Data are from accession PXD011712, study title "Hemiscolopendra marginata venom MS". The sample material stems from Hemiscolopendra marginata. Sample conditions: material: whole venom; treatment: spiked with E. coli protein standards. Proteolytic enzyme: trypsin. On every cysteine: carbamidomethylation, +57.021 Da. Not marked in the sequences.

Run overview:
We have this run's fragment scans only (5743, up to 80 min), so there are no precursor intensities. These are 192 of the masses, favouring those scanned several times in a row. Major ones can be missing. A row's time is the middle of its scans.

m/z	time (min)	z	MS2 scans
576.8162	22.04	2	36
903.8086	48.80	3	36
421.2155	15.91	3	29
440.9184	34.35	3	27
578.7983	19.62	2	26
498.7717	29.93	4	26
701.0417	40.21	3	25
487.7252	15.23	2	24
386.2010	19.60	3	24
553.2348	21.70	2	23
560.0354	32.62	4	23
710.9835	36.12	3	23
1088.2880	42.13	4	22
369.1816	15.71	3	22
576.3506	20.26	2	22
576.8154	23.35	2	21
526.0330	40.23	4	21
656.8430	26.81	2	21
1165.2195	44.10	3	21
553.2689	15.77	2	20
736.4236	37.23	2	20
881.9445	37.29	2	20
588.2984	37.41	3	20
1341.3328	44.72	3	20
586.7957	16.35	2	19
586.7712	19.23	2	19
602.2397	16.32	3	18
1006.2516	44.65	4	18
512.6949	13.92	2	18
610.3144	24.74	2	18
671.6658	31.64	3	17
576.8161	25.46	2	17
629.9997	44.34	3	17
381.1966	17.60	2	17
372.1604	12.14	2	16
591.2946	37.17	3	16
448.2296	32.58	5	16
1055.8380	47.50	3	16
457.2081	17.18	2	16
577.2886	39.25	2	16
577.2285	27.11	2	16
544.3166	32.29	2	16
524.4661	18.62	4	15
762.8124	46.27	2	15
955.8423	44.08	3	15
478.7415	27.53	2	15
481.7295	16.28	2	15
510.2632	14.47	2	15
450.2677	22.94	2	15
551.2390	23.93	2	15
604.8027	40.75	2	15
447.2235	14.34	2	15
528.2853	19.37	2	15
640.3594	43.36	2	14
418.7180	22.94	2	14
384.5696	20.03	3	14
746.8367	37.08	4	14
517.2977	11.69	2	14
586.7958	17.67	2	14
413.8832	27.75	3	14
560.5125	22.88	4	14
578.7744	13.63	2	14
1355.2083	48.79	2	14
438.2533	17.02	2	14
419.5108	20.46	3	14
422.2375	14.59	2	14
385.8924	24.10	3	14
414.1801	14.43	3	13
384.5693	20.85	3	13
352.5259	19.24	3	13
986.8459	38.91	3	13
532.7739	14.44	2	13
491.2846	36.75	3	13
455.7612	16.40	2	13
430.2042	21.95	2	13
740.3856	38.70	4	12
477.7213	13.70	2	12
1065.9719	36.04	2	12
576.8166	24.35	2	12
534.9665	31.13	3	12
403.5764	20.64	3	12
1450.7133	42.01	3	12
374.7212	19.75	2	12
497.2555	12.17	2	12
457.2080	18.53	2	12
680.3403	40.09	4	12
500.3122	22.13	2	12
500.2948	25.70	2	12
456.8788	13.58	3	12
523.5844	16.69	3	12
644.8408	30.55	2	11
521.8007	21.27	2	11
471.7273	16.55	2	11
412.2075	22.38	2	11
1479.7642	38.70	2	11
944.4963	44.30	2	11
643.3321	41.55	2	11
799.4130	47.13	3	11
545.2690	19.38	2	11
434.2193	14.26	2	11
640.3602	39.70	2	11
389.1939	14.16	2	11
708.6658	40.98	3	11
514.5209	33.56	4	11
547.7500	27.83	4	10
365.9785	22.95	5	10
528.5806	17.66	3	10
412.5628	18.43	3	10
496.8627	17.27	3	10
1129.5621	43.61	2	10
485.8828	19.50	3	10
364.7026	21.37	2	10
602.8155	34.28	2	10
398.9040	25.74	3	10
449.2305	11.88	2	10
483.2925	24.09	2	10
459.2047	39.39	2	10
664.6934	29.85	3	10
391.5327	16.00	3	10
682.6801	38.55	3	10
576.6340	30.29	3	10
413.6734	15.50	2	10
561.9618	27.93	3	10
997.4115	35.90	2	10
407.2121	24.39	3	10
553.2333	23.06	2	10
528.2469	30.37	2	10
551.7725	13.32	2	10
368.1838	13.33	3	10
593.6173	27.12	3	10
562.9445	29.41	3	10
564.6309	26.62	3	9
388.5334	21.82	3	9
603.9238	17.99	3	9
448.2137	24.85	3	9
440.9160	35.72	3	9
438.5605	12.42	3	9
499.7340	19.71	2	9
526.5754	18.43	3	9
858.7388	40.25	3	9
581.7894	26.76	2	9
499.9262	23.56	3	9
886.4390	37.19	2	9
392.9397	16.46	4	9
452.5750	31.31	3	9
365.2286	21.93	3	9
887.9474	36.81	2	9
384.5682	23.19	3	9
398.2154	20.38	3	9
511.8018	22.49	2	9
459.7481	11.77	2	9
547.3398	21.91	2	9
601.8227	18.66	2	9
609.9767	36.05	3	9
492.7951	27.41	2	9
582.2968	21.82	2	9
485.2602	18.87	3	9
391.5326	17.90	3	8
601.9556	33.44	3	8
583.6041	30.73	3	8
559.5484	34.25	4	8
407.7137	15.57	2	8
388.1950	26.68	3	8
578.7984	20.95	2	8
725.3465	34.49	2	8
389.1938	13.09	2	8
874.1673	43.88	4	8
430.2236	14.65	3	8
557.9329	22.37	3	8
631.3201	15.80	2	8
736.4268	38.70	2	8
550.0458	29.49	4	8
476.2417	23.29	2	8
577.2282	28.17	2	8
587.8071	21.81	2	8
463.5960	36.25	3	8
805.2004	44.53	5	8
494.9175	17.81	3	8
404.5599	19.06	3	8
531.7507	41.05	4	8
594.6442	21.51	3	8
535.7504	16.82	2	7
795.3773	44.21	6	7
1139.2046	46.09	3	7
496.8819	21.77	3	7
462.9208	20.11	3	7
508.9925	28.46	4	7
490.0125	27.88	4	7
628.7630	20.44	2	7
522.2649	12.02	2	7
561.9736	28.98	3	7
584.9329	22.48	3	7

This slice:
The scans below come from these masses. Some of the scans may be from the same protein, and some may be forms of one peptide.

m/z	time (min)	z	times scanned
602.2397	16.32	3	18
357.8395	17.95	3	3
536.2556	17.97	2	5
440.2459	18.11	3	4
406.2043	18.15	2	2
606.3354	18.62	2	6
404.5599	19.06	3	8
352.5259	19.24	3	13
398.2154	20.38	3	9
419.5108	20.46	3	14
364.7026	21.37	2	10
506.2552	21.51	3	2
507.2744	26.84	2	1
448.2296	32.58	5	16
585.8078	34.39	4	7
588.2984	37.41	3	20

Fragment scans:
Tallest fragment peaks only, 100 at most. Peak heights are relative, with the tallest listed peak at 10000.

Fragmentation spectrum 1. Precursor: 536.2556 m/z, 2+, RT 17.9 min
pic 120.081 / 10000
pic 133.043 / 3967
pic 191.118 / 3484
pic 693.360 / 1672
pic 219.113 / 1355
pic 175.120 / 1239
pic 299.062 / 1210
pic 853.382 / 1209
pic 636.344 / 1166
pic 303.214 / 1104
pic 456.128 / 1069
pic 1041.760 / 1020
Ion assignments: 175.120 y(1) +R | 303.214 y(2) +K | 636.344 y(5) +GFE | 693.360 y(6) +G | 853.382 y(7) +C | 219.113 b(2) +FA | 191.118 a(2) | 120.081 imm(F) | 133.043 imm(C(cam))
Rank 1: FACGGFEKR
Chance of being right: 99%
Competing matches: none

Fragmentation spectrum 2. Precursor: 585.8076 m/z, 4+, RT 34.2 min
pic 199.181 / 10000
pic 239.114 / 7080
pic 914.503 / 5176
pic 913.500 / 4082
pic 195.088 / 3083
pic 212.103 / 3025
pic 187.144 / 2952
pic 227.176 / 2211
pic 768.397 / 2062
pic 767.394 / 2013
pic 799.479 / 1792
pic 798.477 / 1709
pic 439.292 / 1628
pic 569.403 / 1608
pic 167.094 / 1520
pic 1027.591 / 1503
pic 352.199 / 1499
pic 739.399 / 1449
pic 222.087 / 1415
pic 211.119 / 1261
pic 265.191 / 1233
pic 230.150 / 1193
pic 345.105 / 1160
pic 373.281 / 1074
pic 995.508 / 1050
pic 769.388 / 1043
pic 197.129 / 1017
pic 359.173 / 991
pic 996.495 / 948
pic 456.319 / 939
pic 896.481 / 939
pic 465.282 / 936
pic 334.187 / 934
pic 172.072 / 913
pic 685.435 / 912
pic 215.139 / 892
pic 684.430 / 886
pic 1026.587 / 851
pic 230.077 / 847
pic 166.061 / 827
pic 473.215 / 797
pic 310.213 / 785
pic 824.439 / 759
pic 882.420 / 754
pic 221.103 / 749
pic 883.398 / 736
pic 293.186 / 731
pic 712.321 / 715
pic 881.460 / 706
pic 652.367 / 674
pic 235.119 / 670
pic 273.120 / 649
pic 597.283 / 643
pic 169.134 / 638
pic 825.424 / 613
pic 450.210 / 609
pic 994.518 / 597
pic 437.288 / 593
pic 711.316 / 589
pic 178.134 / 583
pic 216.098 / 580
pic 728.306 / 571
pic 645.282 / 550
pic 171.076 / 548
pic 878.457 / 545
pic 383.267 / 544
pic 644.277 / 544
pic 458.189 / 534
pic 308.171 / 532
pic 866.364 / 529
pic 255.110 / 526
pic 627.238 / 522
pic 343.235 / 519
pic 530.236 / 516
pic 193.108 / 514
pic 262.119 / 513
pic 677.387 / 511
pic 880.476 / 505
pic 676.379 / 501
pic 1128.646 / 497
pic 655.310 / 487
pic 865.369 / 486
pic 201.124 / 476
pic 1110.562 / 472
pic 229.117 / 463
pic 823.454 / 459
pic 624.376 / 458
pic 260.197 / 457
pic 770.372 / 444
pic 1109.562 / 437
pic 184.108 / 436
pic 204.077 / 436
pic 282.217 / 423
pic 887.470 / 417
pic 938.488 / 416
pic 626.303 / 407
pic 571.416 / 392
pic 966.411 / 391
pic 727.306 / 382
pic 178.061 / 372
Ion assignments: no ion series assigned
Rank 1: unidentified

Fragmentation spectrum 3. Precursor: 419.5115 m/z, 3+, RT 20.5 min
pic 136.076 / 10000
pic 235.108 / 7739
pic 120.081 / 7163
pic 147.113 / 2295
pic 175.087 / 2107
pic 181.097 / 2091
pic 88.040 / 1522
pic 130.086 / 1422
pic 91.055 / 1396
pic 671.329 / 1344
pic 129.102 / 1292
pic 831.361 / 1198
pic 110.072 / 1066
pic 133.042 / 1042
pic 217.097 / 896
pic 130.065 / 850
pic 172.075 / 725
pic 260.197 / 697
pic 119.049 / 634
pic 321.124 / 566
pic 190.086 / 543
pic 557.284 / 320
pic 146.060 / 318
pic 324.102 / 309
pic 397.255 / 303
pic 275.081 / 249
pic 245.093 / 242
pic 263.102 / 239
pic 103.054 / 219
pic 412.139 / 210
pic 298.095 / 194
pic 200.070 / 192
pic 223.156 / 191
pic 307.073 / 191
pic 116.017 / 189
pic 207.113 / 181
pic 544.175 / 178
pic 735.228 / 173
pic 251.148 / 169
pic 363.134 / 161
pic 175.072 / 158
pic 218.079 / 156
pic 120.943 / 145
Ion assignments: 147.113 y(1) +K | 260.197 y(2) +I | 397.255 y(3) +H | 557.284 y(4) +C | 671.329 y(5) +N | 831.361 y(6) +C | 263.102 b(2) +DF | 129.102 y(1)-H2O | 130.086 y(1)-NH3 | 245.093 b(2)-H2O | 88.040 a(1) | 235.108 a(2) | 223.156 internal-HI-CO | 251.148 internal-HI | 275.081 internal-CN | 298.095 internal-CH | 324.102 internal-YC | 412.139 internal-NCH | 110.072 imm(H) | 120.081 imm(F) | 133.042 imm(C(cam)) | 136.076 imm(Y)
Rank 1: DFYCNCHIK
Chance of being right: 99%
Competing matches: none

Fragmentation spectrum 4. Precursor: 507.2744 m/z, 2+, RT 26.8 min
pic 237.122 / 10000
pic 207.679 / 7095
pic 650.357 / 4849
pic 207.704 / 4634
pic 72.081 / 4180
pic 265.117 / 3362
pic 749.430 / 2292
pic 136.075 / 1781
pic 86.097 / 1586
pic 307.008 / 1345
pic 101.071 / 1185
Ion assignments: 650.357 y(5) | 749.430 y(6) +V | 265.117 b(2) +TY | 237.122 a(2) | 72.081 imm(V) | 101.071 imm(Q) | 136.075 imm(Y)
Rank 1: TYVTVQFR
Chance of being right: 90%
Competing matches: none

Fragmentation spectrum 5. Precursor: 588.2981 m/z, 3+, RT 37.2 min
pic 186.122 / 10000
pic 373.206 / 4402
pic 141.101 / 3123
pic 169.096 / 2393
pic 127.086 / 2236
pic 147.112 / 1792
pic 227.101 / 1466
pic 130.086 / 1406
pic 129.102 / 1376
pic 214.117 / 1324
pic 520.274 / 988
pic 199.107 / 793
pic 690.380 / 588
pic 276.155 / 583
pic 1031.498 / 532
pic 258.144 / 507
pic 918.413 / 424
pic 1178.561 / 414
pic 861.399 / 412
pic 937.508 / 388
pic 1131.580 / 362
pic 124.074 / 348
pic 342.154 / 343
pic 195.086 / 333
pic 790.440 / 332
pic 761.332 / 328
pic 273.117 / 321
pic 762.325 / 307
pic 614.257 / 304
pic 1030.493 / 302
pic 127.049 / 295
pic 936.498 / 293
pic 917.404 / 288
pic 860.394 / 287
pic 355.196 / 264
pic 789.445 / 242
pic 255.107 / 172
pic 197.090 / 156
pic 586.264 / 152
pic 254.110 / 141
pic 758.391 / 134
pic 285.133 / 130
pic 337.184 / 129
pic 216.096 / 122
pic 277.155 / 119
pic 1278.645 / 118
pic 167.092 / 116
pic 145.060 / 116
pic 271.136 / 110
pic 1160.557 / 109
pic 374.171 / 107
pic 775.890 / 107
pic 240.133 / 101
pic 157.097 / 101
Ion assignments: 147.112 y(1) +K | 276.155 y(2) +E | 373.206 y(3) +P | 520.274 y(4) +F | 690.380 y(6) +GI | 789.445 y(7) +V | 214.117 b(2) +NV | 271.136 b(3) +G | 129.102 y(1)-H2O | 130.086 y(1)-NH3 | 258.144 y(2)-H2O | 355.196 y(3)-H2O | 197.090 b(2)-NH3 | 254.110 b(3)-NH3 | 186.122 a(2) | 127.049 internal-GS-H2O | 145.060 internal-GS | 157.097 internal-VG | 167.092 internal-GH-CO | 195.086 internal-GH | 199.107 internal-PE-CO | 216.096 internal-SQ | 227.101 internal-PE | 255.107 internal-GSQ-H2O | 273.117 internal-GSQ | 285.133 internal-HF | 342.154 internal-FGH | 374.171 internal-FPE
Rank 1: NVGSQFGHFVGIFPEK
Chance of being right: 90%
Competing matches: none

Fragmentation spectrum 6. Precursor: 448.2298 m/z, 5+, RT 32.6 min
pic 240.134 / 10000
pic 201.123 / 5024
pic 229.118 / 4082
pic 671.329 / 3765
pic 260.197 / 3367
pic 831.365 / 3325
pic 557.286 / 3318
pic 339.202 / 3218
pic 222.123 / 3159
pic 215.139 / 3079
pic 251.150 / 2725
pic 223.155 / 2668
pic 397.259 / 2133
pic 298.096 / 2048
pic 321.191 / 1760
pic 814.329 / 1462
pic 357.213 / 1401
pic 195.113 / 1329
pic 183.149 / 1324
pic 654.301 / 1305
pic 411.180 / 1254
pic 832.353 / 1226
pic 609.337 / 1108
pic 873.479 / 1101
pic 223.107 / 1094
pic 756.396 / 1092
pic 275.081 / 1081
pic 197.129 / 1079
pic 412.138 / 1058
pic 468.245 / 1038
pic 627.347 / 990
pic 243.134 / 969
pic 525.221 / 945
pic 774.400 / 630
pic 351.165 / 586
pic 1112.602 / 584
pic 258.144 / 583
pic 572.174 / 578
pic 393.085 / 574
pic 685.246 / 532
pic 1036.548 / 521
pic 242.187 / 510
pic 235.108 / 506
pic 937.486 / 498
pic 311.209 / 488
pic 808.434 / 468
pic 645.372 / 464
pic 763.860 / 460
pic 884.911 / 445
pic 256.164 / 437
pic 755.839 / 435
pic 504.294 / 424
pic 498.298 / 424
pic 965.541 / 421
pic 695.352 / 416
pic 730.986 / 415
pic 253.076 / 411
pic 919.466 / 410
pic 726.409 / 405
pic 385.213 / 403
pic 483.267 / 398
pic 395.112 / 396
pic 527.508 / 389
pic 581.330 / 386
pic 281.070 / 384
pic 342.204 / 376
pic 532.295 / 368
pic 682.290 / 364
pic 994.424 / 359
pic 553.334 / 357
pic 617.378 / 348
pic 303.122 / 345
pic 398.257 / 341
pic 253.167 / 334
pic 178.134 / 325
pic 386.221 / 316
Relative to scan 3, this peptide measures about 980.60 Da heavier. The peaks in common include that scan's y(2), y(3), y(4), y(5) and y(6).
Ion assignments: 260.197 y(2) +IK | 397.259 y(3) +H | 557.286 y(4) +C | 671.329 y(5) +N | 831.365 y(6) +C | 994.424 y(7) +Y | 243.134 b(2) +IE | 242.187 y(2)-H2O | 654.301 y(5)-NH3 | 814.329 y(6)-NH3 | 581.330 b(5)-H2O | 215.139 a(2) | 339.202 internal-EKV-H2O | 342.204 internal-VEI | 357.213 internal-EKV | 411.180 internal-CHI | 412.138 internal-NCH | 525.221 internal-NCHI | 572.174 internal-CNCH
Rank 1: IEKVEILRDFYCNCHIK
Chance of being right: 90%
Competing matches: none

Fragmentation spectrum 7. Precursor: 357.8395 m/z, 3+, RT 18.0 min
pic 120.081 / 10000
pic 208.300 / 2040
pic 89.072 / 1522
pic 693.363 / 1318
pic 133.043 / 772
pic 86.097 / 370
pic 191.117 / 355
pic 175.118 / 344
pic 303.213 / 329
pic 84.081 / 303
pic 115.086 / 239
Same neutral mass as scan 1, at another charge and at about the same time. Recurring here: scan 1's y(1), y(2) and y(6).
Ion assignments: 175.118 y(1) +R | 303.213 y(2) +K | 693.363 y(6) | 191.117 a(2) | 84.081 imm(K-NH3) | 120.081 imm(F) | 133.043 imm(C(cam))
Rank 1: FACGGFEKR
Chance of being right: 90%
Competing matches: none

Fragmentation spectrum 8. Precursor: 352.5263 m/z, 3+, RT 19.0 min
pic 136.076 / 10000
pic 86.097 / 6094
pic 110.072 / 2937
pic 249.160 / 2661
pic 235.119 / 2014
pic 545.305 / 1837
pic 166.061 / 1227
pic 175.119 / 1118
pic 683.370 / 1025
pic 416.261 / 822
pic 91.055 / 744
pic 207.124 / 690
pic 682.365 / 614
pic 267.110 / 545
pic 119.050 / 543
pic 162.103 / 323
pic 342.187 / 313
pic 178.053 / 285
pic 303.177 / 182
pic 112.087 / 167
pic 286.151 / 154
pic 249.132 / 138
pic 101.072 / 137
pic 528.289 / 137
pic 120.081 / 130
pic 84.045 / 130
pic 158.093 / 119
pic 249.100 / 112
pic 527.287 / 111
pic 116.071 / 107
Ion assignments: 175.119 y(1) +R | 303.177 y(2) +Q | 416.261 y(3) +L | 545.305 y(4) +E | 682.365 y(5) +H | 158.093 y(1)-NH3 | 286.151 y(2)-NH3 | 249.160 a(2) | 528.289 p²⁺ | 207.124 internal-PH-CO | 235.119 internal-PH | 249.100 internal-HE-H2O | 267.110 internal-HE | 84.045 imm(E-H2O) | 86.097 imm(L/I) | 101.072 imm(Q) | 110.072 imm(H) | 112.087 imm(R-NH3) | 136.076 imm(Y)
Rank 1: YIPHELQR
Chance of being right: 99%
Competing matches: none

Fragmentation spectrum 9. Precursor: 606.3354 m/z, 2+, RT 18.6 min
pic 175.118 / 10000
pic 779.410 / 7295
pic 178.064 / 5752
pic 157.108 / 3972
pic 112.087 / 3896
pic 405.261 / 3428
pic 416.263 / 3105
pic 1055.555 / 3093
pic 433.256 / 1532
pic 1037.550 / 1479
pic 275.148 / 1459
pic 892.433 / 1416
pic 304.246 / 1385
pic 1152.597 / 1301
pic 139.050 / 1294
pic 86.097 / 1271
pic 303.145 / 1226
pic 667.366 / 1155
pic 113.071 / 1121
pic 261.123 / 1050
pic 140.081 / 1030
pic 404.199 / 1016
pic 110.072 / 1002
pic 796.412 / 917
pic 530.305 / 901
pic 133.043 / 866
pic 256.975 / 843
Ion assignments: 175.118 y(1) +R | 416.263 y(3) +LQ | 779.410 y(6) +PHE | 1055.555 y(8) +YI | 433.256 b(3) +RYI | 530.305 b(4) +P | 667.366 b(5) +H | 796.412 b(6) +E | 1037.550 b(8) +LQ | 157.108 y(1)-H2O | 303.145 b(2)-NH3 | 405.261 a(3) | 86.097 imm(L/I) | 110.072 imm(H) | 112.087 imm(R-NH3)
Rank 1: RYIPHELQR
Chance of being right: 99%
Competing matches: none

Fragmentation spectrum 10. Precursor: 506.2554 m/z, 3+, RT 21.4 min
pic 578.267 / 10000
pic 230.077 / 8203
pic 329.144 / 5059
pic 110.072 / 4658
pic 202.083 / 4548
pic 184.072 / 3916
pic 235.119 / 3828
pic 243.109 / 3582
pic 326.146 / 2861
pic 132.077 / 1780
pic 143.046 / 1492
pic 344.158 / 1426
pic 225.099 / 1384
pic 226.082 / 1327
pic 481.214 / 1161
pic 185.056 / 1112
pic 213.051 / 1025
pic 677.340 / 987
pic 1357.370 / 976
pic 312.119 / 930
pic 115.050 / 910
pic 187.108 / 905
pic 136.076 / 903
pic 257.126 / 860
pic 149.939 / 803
Ion assignments: 257.126 y(2) +HT | 344.158 y(3) +S | 481.214 y(4) +H | 578.267 y(5) +P | 677.340 y(6) +V | 230.077 b(2) +ND | 329.144 b(3) +V | 326.146 y(3)-H2O | 213.051 b(2)-NH3 | 312.119 b(3)-NH3 | 202.083 a(2) | 225.099 internal-HS | 235.119 internal-PH | 243.109 internal-NQ | 110.072 imm(H)
Rank 1: NDVVNQGLVPHSHT
Chance of being right: 99%
Competing matches: none

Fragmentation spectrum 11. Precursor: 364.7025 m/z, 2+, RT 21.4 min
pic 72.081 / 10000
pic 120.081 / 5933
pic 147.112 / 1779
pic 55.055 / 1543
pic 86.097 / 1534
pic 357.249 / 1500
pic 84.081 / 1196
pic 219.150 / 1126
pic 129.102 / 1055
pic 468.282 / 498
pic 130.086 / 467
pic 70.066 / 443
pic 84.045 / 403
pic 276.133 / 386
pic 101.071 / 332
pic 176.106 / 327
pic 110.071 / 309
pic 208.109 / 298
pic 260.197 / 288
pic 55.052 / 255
Ion assignments: no ion series assigned
Rank 1: unidentified

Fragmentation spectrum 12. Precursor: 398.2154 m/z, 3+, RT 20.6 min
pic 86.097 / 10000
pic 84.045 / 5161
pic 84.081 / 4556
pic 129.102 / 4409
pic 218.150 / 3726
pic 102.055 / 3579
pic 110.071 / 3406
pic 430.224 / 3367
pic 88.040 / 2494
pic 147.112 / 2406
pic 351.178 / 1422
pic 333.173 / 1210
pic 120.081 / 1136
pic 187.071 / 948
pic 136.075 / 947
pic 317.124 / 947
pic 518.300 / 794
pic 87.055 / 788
Ion assignments: 147.112 y(1) +K | 218.150 y(2) +A | 333.173 y(3) +D | 430.224 y(4) +P | 351.178 b(3) +NVH | 129.102 y(1)-H2O | 87.055 a(1) | 187.071 internal-GE | 84.045 imm(E-H2O) | 84.081 imm(K-NH3) | 86.097 imm(L/I) | 88.040 imm(D) | 102.055 imm(E) | 110.071 imm(H)
Rank 1: NVHIIGEPDAK
Chance of being right: 99%
Competing matches: none

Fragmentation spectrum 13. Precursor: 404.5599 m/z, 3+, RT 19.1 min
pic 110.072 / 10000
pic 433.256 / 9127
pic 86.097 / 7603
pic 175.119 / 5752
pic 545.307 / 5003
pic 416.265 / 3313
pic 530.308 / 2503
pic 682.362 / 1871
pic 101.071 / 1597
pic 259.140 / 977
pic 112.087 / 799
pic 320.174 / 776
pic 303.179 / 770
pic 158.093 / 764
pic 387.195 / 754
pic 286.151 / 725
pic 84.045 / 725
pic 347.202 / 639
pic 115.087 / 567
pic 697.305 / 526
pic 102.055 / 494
Same neutral mass as scan 9, in a different charge state. The peaks in common include that scan's b(3), b(4), y(1) and y(3).
Ion assignments: 175.119 y(1) +R | 303.179 y(2) +Q | 416.265 y(3) +L | 545.307 y(4) +E | 682.362 y(5) +H | 320.174 b(2) +RY | 433.256 b(3) +I | 530.308 b(4) +P | 158.093 y(1)-NH3 | 286.151 y(2)-NH3 | 84.045 imm(E-H2O) | 86.097 imm(L/I) | 101.071 imm(Q) | 102.055 imm(E) | 110.072 imm(H) | 112.087 imm(R-NH3)
Rank 1: RYIPHELQR
Chance of being right: 99%
Competing matches: none

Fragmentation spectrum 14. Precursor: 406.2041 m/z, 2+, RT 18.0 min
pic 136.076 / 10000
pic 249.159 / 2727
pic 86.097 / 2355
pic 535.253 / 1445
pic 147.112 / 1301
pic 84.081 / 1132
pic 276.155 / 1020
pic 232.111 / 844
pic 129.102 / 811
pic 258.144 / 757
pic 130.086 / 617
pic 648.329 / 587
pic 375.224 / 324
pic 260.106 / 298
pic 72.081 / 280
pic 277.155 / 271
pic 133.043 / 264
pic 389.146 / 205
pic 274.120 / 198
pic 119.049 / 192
Ion assignments: 147.112 y(1) +K | 535.253 y(5) | 648.329 y(6) +L | 277.155 b(2) +YL | 129.102 y(1)-H2O | 130.086 y(1)-NH3 | 258.144 y(3)-NH3 | 249.159 a(2) | 389.146 internal-MEGA | 84.081 imm(K-NH3) | 86.097 imm(L/I) | 136.076 imm(Y)
Rank 1: YLMEGAK
Chance of being right: 95%
Competing matches: none

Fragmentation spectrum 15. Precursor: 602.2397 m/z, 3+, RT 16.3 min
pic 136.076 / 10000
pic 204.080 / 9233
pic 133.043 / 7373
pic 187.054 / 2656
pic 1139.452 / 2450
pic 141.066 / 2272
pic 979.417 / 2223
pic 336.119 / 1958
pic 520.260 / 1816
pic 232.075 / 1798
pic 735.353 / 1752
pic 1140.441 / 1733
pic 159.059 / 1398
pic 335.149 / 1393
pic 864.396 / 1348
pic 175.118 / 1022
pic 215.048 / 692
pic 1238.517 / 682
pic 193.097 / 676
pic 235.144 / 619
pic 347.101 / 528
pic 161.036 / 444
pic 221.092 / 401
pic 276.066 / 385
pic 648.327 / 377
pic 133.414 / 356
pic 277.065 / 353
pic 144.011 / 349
Ion assignments: 175.118 y(1) +R | 335.149 y(2) +C | 520.260 y(4) +GK | 648.327 y(5) +Q | 735.353 y(6) +S | 864.396 y(7) +E | 979.417 y(8) +D | 1139.452 y(9) +C | 1238.517 y(10) +V | 232.075 b(2) +CA | 347.101 b(3) +D | 133.043 a(1) | 204.080 a(2) | 193.097 internal-GY-CO | 221.092 internal-GY | 276.066 internal-CD | 336.119 internal-DGY | 136.076 imm(Y)
Rank 1: CADGYVCDESQGKCR
Chance of being right: 99%
Competing matches: none

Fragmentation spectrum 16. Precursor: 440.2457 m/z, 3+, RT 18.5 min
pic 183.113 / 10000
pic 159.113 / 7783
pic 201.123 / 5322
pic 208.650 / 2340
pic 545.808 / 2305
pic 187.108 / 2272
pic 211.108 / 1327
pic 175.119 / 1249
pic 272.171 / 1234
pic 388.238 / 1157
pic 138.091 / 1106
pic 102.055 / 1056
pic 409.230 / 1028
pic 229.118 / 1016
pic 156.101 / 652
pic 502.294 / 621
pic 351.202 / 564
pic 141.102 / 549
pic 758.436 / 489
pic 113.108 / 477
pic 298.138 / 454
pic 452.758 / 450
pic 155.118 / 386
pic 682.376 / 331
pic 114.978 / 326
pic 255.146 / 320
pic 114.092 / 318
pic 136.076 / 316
Ion assignments: 175.119 y(1) +R | 272.171 y(2) +P | 409.230 y(3) +H | 388.238 y(6)²⁺ +PIR | 452.758 y(7)²⁺ +E | 502.294 y(8)²⁺ +V | 545.808 y(9)²⁺ +S | 229.118 b(2) +EV | 255.146 y(2)-NH3 | 758.436 y(6)-NH3 | 211.108 b(2)-H2O | 298.138 b(3)-H2O | 102.055 a(1) | 201.123 a(2)
Rank 1: EVSVEPIRHPR
Chance of being right: 99%
Competing matches: none

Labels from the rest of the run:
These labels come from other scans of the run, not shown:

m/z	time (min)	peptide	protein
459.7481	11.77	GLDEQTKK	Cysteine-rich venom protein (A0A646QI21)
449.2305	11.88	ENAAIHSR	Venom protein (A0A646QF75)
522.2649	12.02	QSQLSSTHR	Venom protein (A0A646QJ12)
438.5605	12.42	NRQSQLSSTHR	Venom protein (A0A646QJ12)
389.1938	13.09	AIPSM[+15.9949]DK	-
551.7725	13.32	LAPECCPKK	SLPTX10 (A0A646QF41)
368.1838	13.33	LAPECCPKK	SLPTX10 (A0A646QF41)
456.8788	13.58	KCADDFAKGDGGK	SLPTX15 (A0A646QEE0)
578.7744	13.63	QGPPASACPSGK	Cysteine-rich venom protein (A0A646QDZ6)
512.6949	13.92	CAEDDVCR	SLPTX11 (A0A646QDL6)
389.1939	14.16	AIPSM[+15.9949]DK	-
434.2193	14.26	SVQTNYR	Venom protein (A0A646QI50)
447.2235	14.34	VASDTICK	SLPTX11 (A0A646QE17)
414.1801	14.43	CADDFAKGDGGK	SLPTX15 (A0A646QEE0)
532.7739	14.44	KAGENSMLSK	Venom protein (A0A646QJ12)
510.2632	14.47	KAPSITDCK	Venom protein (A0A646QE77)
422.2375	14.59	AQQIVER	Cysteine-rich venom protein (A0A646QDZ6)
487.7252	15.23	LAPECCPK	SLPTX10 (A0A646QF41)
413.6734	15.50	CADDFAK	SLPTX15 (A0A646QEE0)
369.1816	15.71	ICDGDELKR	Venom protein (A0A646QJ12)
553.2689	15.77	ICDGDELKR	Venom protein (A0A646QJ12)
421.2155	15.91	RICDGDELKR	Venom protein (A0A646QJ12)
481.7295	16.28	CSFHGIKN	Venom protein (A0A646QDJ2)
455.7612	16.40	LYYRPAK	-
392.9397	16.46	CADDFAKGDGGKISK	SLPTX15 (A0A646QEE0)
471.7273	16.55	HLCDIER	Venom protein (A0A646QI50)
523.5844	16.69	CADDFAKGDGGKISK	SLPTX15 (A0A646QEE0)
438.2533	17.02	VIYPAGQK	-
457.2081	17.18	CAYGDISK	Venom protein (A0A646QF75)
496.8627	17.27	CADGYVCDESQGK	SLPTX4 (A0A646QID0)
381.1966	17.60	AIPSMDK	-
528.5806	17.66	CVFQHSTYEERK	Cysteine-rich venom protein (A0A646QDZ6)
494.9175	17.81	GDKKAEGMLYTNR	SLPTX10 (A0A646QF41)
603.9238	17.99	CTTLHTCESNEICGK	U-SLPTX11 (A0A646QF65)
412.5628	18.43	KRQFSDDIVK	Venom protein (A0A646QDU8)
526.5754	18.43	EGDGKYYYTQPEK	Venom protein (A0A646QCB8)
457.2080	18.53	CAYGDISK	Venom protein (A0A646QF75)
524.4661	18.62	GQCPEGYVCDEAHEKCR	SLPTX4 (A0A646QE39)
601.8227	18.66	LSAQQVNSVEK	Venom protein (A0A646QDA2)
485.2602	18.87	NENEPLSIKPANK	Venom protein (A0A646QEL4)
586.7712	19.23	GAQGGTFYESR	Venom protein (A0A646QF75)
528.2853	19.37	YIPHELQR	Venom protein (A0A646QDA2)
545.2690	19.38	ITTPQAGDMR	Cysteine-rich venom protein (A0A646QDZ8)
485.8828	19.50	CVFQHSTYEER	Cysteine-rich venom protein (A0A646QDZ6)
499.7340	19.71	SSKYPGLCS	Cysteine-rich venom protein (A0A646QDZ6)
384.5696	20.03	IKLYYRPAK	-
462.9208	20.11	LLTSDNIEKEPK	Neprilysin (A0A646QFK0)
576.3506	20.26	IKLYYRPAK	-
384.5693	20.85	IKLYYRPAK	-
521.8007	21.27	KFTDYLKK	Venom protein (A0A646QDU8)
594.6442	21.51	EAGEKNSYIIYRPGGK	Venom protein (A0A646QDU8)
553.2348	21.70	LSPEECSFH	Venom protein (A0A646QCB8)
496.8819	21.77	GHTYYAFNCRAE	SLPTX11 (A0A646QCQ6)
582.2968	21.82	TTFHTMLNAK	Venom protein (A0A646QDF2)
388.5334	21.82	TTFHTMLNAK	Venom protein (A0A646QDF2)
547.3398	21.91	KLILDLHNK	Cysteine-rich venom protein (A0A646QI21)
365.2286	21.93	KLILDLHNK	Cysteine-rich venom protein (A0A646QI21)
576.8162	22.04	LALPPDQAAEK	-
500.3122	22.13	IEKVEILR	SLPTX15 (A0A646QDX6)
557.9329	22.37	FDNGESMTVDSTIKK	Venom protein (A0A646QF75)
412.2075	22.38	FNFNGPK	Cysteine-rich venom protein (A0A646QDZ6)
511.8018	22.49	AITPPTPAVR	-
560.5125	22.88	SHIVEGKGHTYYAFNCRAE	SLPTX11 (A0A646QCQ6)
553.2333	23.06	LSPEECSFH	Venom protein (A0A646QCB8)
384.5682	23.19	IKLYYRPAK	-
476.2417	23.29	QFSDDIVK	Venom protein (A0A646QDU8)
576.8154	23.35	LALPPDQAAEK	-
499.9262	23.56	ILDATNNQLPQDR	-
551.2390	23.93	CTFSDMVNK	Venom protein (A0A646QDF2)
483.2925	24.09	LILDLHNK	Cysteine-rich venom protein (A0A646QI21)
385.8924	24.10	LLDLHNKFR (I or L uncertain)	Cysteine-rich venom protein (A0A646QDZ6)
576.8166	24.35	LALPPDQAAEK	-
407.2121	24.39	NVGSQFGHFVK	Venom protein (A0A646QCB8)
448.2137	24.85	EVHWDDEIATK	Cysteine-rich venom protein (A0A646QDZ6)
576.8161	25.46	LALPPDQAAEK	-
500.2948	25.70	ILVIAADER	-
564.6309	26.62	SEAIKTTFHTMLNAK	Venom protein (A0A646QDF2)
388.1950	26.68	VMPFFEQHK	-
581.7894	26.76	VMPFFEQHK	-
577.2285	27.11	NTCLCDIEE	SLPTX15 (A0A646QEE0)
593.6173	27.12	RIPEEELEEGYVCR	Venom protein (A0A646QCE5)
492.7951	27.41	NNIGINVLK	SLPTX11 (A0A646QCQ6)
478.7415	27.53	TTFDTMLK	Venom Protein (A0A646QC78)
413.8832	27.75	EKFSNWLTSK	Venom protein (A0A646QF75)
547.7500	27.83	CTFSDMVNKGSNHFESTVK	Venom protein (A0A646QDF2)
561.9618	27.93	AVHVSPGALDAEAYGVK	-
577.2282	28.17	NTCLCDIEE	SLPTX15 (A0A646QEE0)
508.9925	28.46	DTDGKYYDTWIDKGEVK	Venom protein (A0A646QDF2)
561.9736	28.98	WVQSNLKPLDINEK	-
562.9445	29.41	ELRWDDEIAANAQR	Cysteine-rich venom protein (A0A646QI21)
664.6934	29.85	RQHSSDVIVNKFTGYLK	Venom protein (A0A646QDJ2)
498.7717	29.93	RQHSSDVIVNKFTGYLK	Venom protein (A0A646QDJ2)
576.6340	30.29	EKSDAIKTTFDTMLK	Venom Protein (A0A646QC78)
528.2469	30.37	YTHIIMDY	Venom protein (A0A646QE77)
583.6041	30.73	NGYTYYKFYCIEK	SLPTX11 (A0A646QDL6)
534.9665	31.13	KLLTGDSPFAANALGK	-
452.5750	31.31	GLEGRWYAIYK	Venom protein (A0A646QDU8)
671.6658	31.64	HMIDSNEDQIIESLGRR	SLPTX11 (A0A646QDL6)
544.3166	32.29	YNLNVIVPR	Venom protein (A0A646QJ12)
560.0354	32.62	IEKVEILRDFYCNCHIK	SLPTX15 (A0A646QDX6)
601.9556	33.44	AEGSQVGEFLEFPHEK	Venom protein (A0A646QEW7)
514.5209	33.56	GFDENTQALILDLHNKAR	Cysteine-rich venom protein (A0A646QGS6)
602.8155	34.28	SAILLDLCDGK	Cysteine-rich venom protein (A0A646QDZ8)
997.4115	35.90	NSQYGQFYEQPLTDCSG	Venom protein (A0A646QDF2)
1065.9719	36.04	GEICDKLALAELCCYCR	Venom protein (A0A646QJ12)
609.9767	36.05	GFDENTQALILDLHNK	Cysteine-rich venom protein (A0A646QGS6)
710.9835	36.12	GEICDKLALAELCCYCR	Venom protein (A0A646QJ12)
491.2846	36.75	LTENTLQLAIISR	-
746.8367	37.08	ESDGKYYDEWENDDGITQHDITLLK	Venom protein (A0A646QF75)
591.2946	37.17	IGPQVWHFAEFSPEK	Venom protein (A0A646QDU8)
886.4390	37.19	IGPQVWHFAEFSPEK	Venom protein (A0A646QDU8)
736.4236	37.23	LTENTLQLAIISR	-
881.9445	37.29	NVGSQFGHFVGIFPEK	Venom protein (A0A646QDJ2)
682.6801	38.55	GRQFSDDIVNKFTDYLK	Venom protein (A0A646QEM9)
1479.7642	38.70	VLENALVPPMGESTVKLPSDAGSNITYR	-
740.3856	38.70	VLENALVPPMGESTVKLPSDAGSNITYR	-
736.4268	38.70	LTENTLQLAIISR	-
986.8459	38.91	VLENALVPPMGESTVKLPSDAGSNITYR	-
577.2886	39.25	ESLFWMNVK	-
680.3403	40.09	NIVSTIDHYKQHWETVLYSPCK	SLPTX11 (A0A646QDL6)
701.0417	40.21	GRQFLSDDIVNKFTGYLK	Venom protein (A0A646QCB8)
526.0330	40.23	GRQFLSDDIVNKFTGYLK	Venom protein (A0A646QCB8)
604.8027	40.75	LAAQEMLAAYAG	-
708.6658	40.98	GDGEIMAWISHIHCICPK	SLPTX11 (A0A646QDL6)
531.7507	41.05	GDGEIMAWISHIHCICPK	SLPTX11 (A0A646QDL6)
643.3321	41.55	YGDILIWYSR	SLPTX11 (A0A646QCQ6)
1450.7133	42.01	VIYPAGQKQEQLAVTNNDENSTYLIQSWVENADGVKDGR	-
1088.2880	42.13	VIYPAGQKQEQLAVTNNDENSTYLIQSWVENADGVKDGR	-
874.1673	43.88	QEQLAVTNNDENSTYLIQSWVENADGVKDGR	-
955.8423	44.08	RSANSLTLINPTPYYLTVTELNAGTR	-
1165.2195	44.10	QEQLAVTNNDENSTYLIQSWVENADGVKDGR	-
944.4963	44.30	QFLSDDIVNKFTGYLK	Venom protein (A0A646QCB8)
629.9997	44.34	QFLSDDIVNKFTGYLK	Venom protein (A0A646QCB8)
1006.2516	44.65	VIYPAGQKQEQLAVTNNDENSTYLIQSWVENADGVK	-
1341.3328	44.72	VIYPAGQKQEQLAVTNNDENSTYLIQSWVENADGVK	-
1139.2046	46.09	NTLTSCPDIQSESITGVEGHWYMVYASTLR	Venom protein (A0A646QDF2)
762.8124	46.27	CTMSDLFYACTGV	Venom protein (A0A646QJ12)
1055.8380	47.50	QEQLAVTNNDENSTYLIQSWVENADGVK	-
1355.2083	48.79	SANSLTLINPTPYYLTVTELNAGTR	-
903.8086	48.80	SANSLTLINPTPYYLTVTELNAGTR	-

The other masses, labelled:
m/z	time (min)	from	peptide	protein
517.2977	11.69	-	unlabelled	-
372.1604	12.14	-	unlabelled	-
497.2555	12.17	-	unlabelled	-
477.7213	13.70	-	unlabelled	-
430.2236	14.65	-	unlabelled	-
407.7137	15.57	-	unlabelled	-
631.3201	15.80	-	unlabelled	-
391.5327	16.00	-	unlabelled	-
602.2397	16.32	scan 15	CADGYVCDESQGKCR	SLPTX4 (A0A646QID0)
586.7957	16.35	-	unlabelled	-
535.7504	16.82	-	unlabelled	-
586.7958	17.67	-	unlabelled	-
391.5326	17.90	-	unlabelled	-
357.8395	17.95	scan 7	FACGGFEKR	Neprilysin (A0A646QID6)
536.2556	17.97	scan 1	FACGGFEKR	Neprilysin (A0A646QID6)
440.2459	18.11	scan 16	EVSVEPIRHPR	SLPTX15 (A0A646QDX6)
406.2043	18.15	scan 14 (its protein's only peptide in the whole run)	YLMEGAK	Glucose dehydrogenase (A0A646QF74) (rests on one peptide)
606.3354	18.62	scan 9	RYIPHELQR	Venom protein (A0A646QDA2)
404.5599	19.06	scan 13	RYIPHELQR	Venom protein (A0A646QDA2)
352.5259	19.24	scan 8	YIPHELQR	Venom protein (A0A646QDA2)
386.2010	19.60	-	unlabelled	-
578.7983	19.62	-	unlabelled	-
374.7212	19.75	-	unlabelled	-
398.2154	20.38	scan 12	NVHIIGEPDAK	Venom protein (A0A646QCE5)
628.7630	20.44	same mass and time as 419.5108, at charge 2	DFYCNCHIK	SLPTX15 (A0A646QDX6)
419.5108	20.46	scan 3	DFYCNCHIK	SLPTX15 (A0A646QDX6)
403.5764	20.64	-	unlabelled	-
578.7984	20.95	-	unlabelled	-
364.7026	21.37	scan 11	unlabelled	-
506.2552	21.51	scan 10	NDVVNQGLVPHSHT	Venom protein (A0A646QDA2)
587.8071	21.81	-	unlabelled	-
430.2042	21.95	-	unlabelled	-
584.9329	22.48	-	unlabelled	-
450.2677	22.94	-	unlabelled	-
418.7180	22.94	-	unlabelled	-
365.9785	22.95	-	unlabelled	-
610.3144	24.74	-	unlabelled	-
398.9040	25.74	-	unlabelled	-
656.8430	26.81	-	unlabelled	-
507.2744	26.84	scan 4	TYVTVQFR	SLPTX11 (A0A646QFD0)
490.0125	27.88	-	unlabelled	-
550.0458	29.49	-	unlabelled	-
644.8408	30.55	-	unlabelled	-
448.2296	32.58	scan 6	IEKVEILRDFYCNCHIK	SLPTX15 (A0A646QDX6)
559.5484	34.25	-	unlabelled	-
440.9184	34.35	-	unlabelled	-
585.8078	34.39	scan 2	unlabelled	-
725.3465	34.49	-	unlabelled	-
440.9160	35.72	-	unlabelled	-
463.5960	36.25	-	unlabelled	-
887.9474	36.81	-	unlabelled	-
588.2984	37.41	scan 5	NVGSQFGHFVGIFPEK	Venom protein (A0A646QDJ2)
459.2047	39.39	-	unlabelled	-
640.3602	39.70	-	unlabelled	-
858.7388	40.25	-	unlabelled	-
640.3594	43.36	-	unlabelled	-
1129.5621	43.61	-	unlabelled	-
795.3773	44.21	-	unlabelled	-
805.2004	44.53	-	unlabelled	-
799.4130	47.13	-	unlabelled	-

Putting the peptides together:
- Scans 3, 6 and 16: 3 peptides of SLPTX15 (A0A646QDX6, Hemiscolopendra marginata). These scans cover residues 24-34 and 58-74 of its 76 residues.
- Scans 8, 9, 10 and 13: 3 peptides of Venom protein (A0A646QDA2, Hemiscolopendra marginata). These scans cover residues 27-49 of its 98 residues.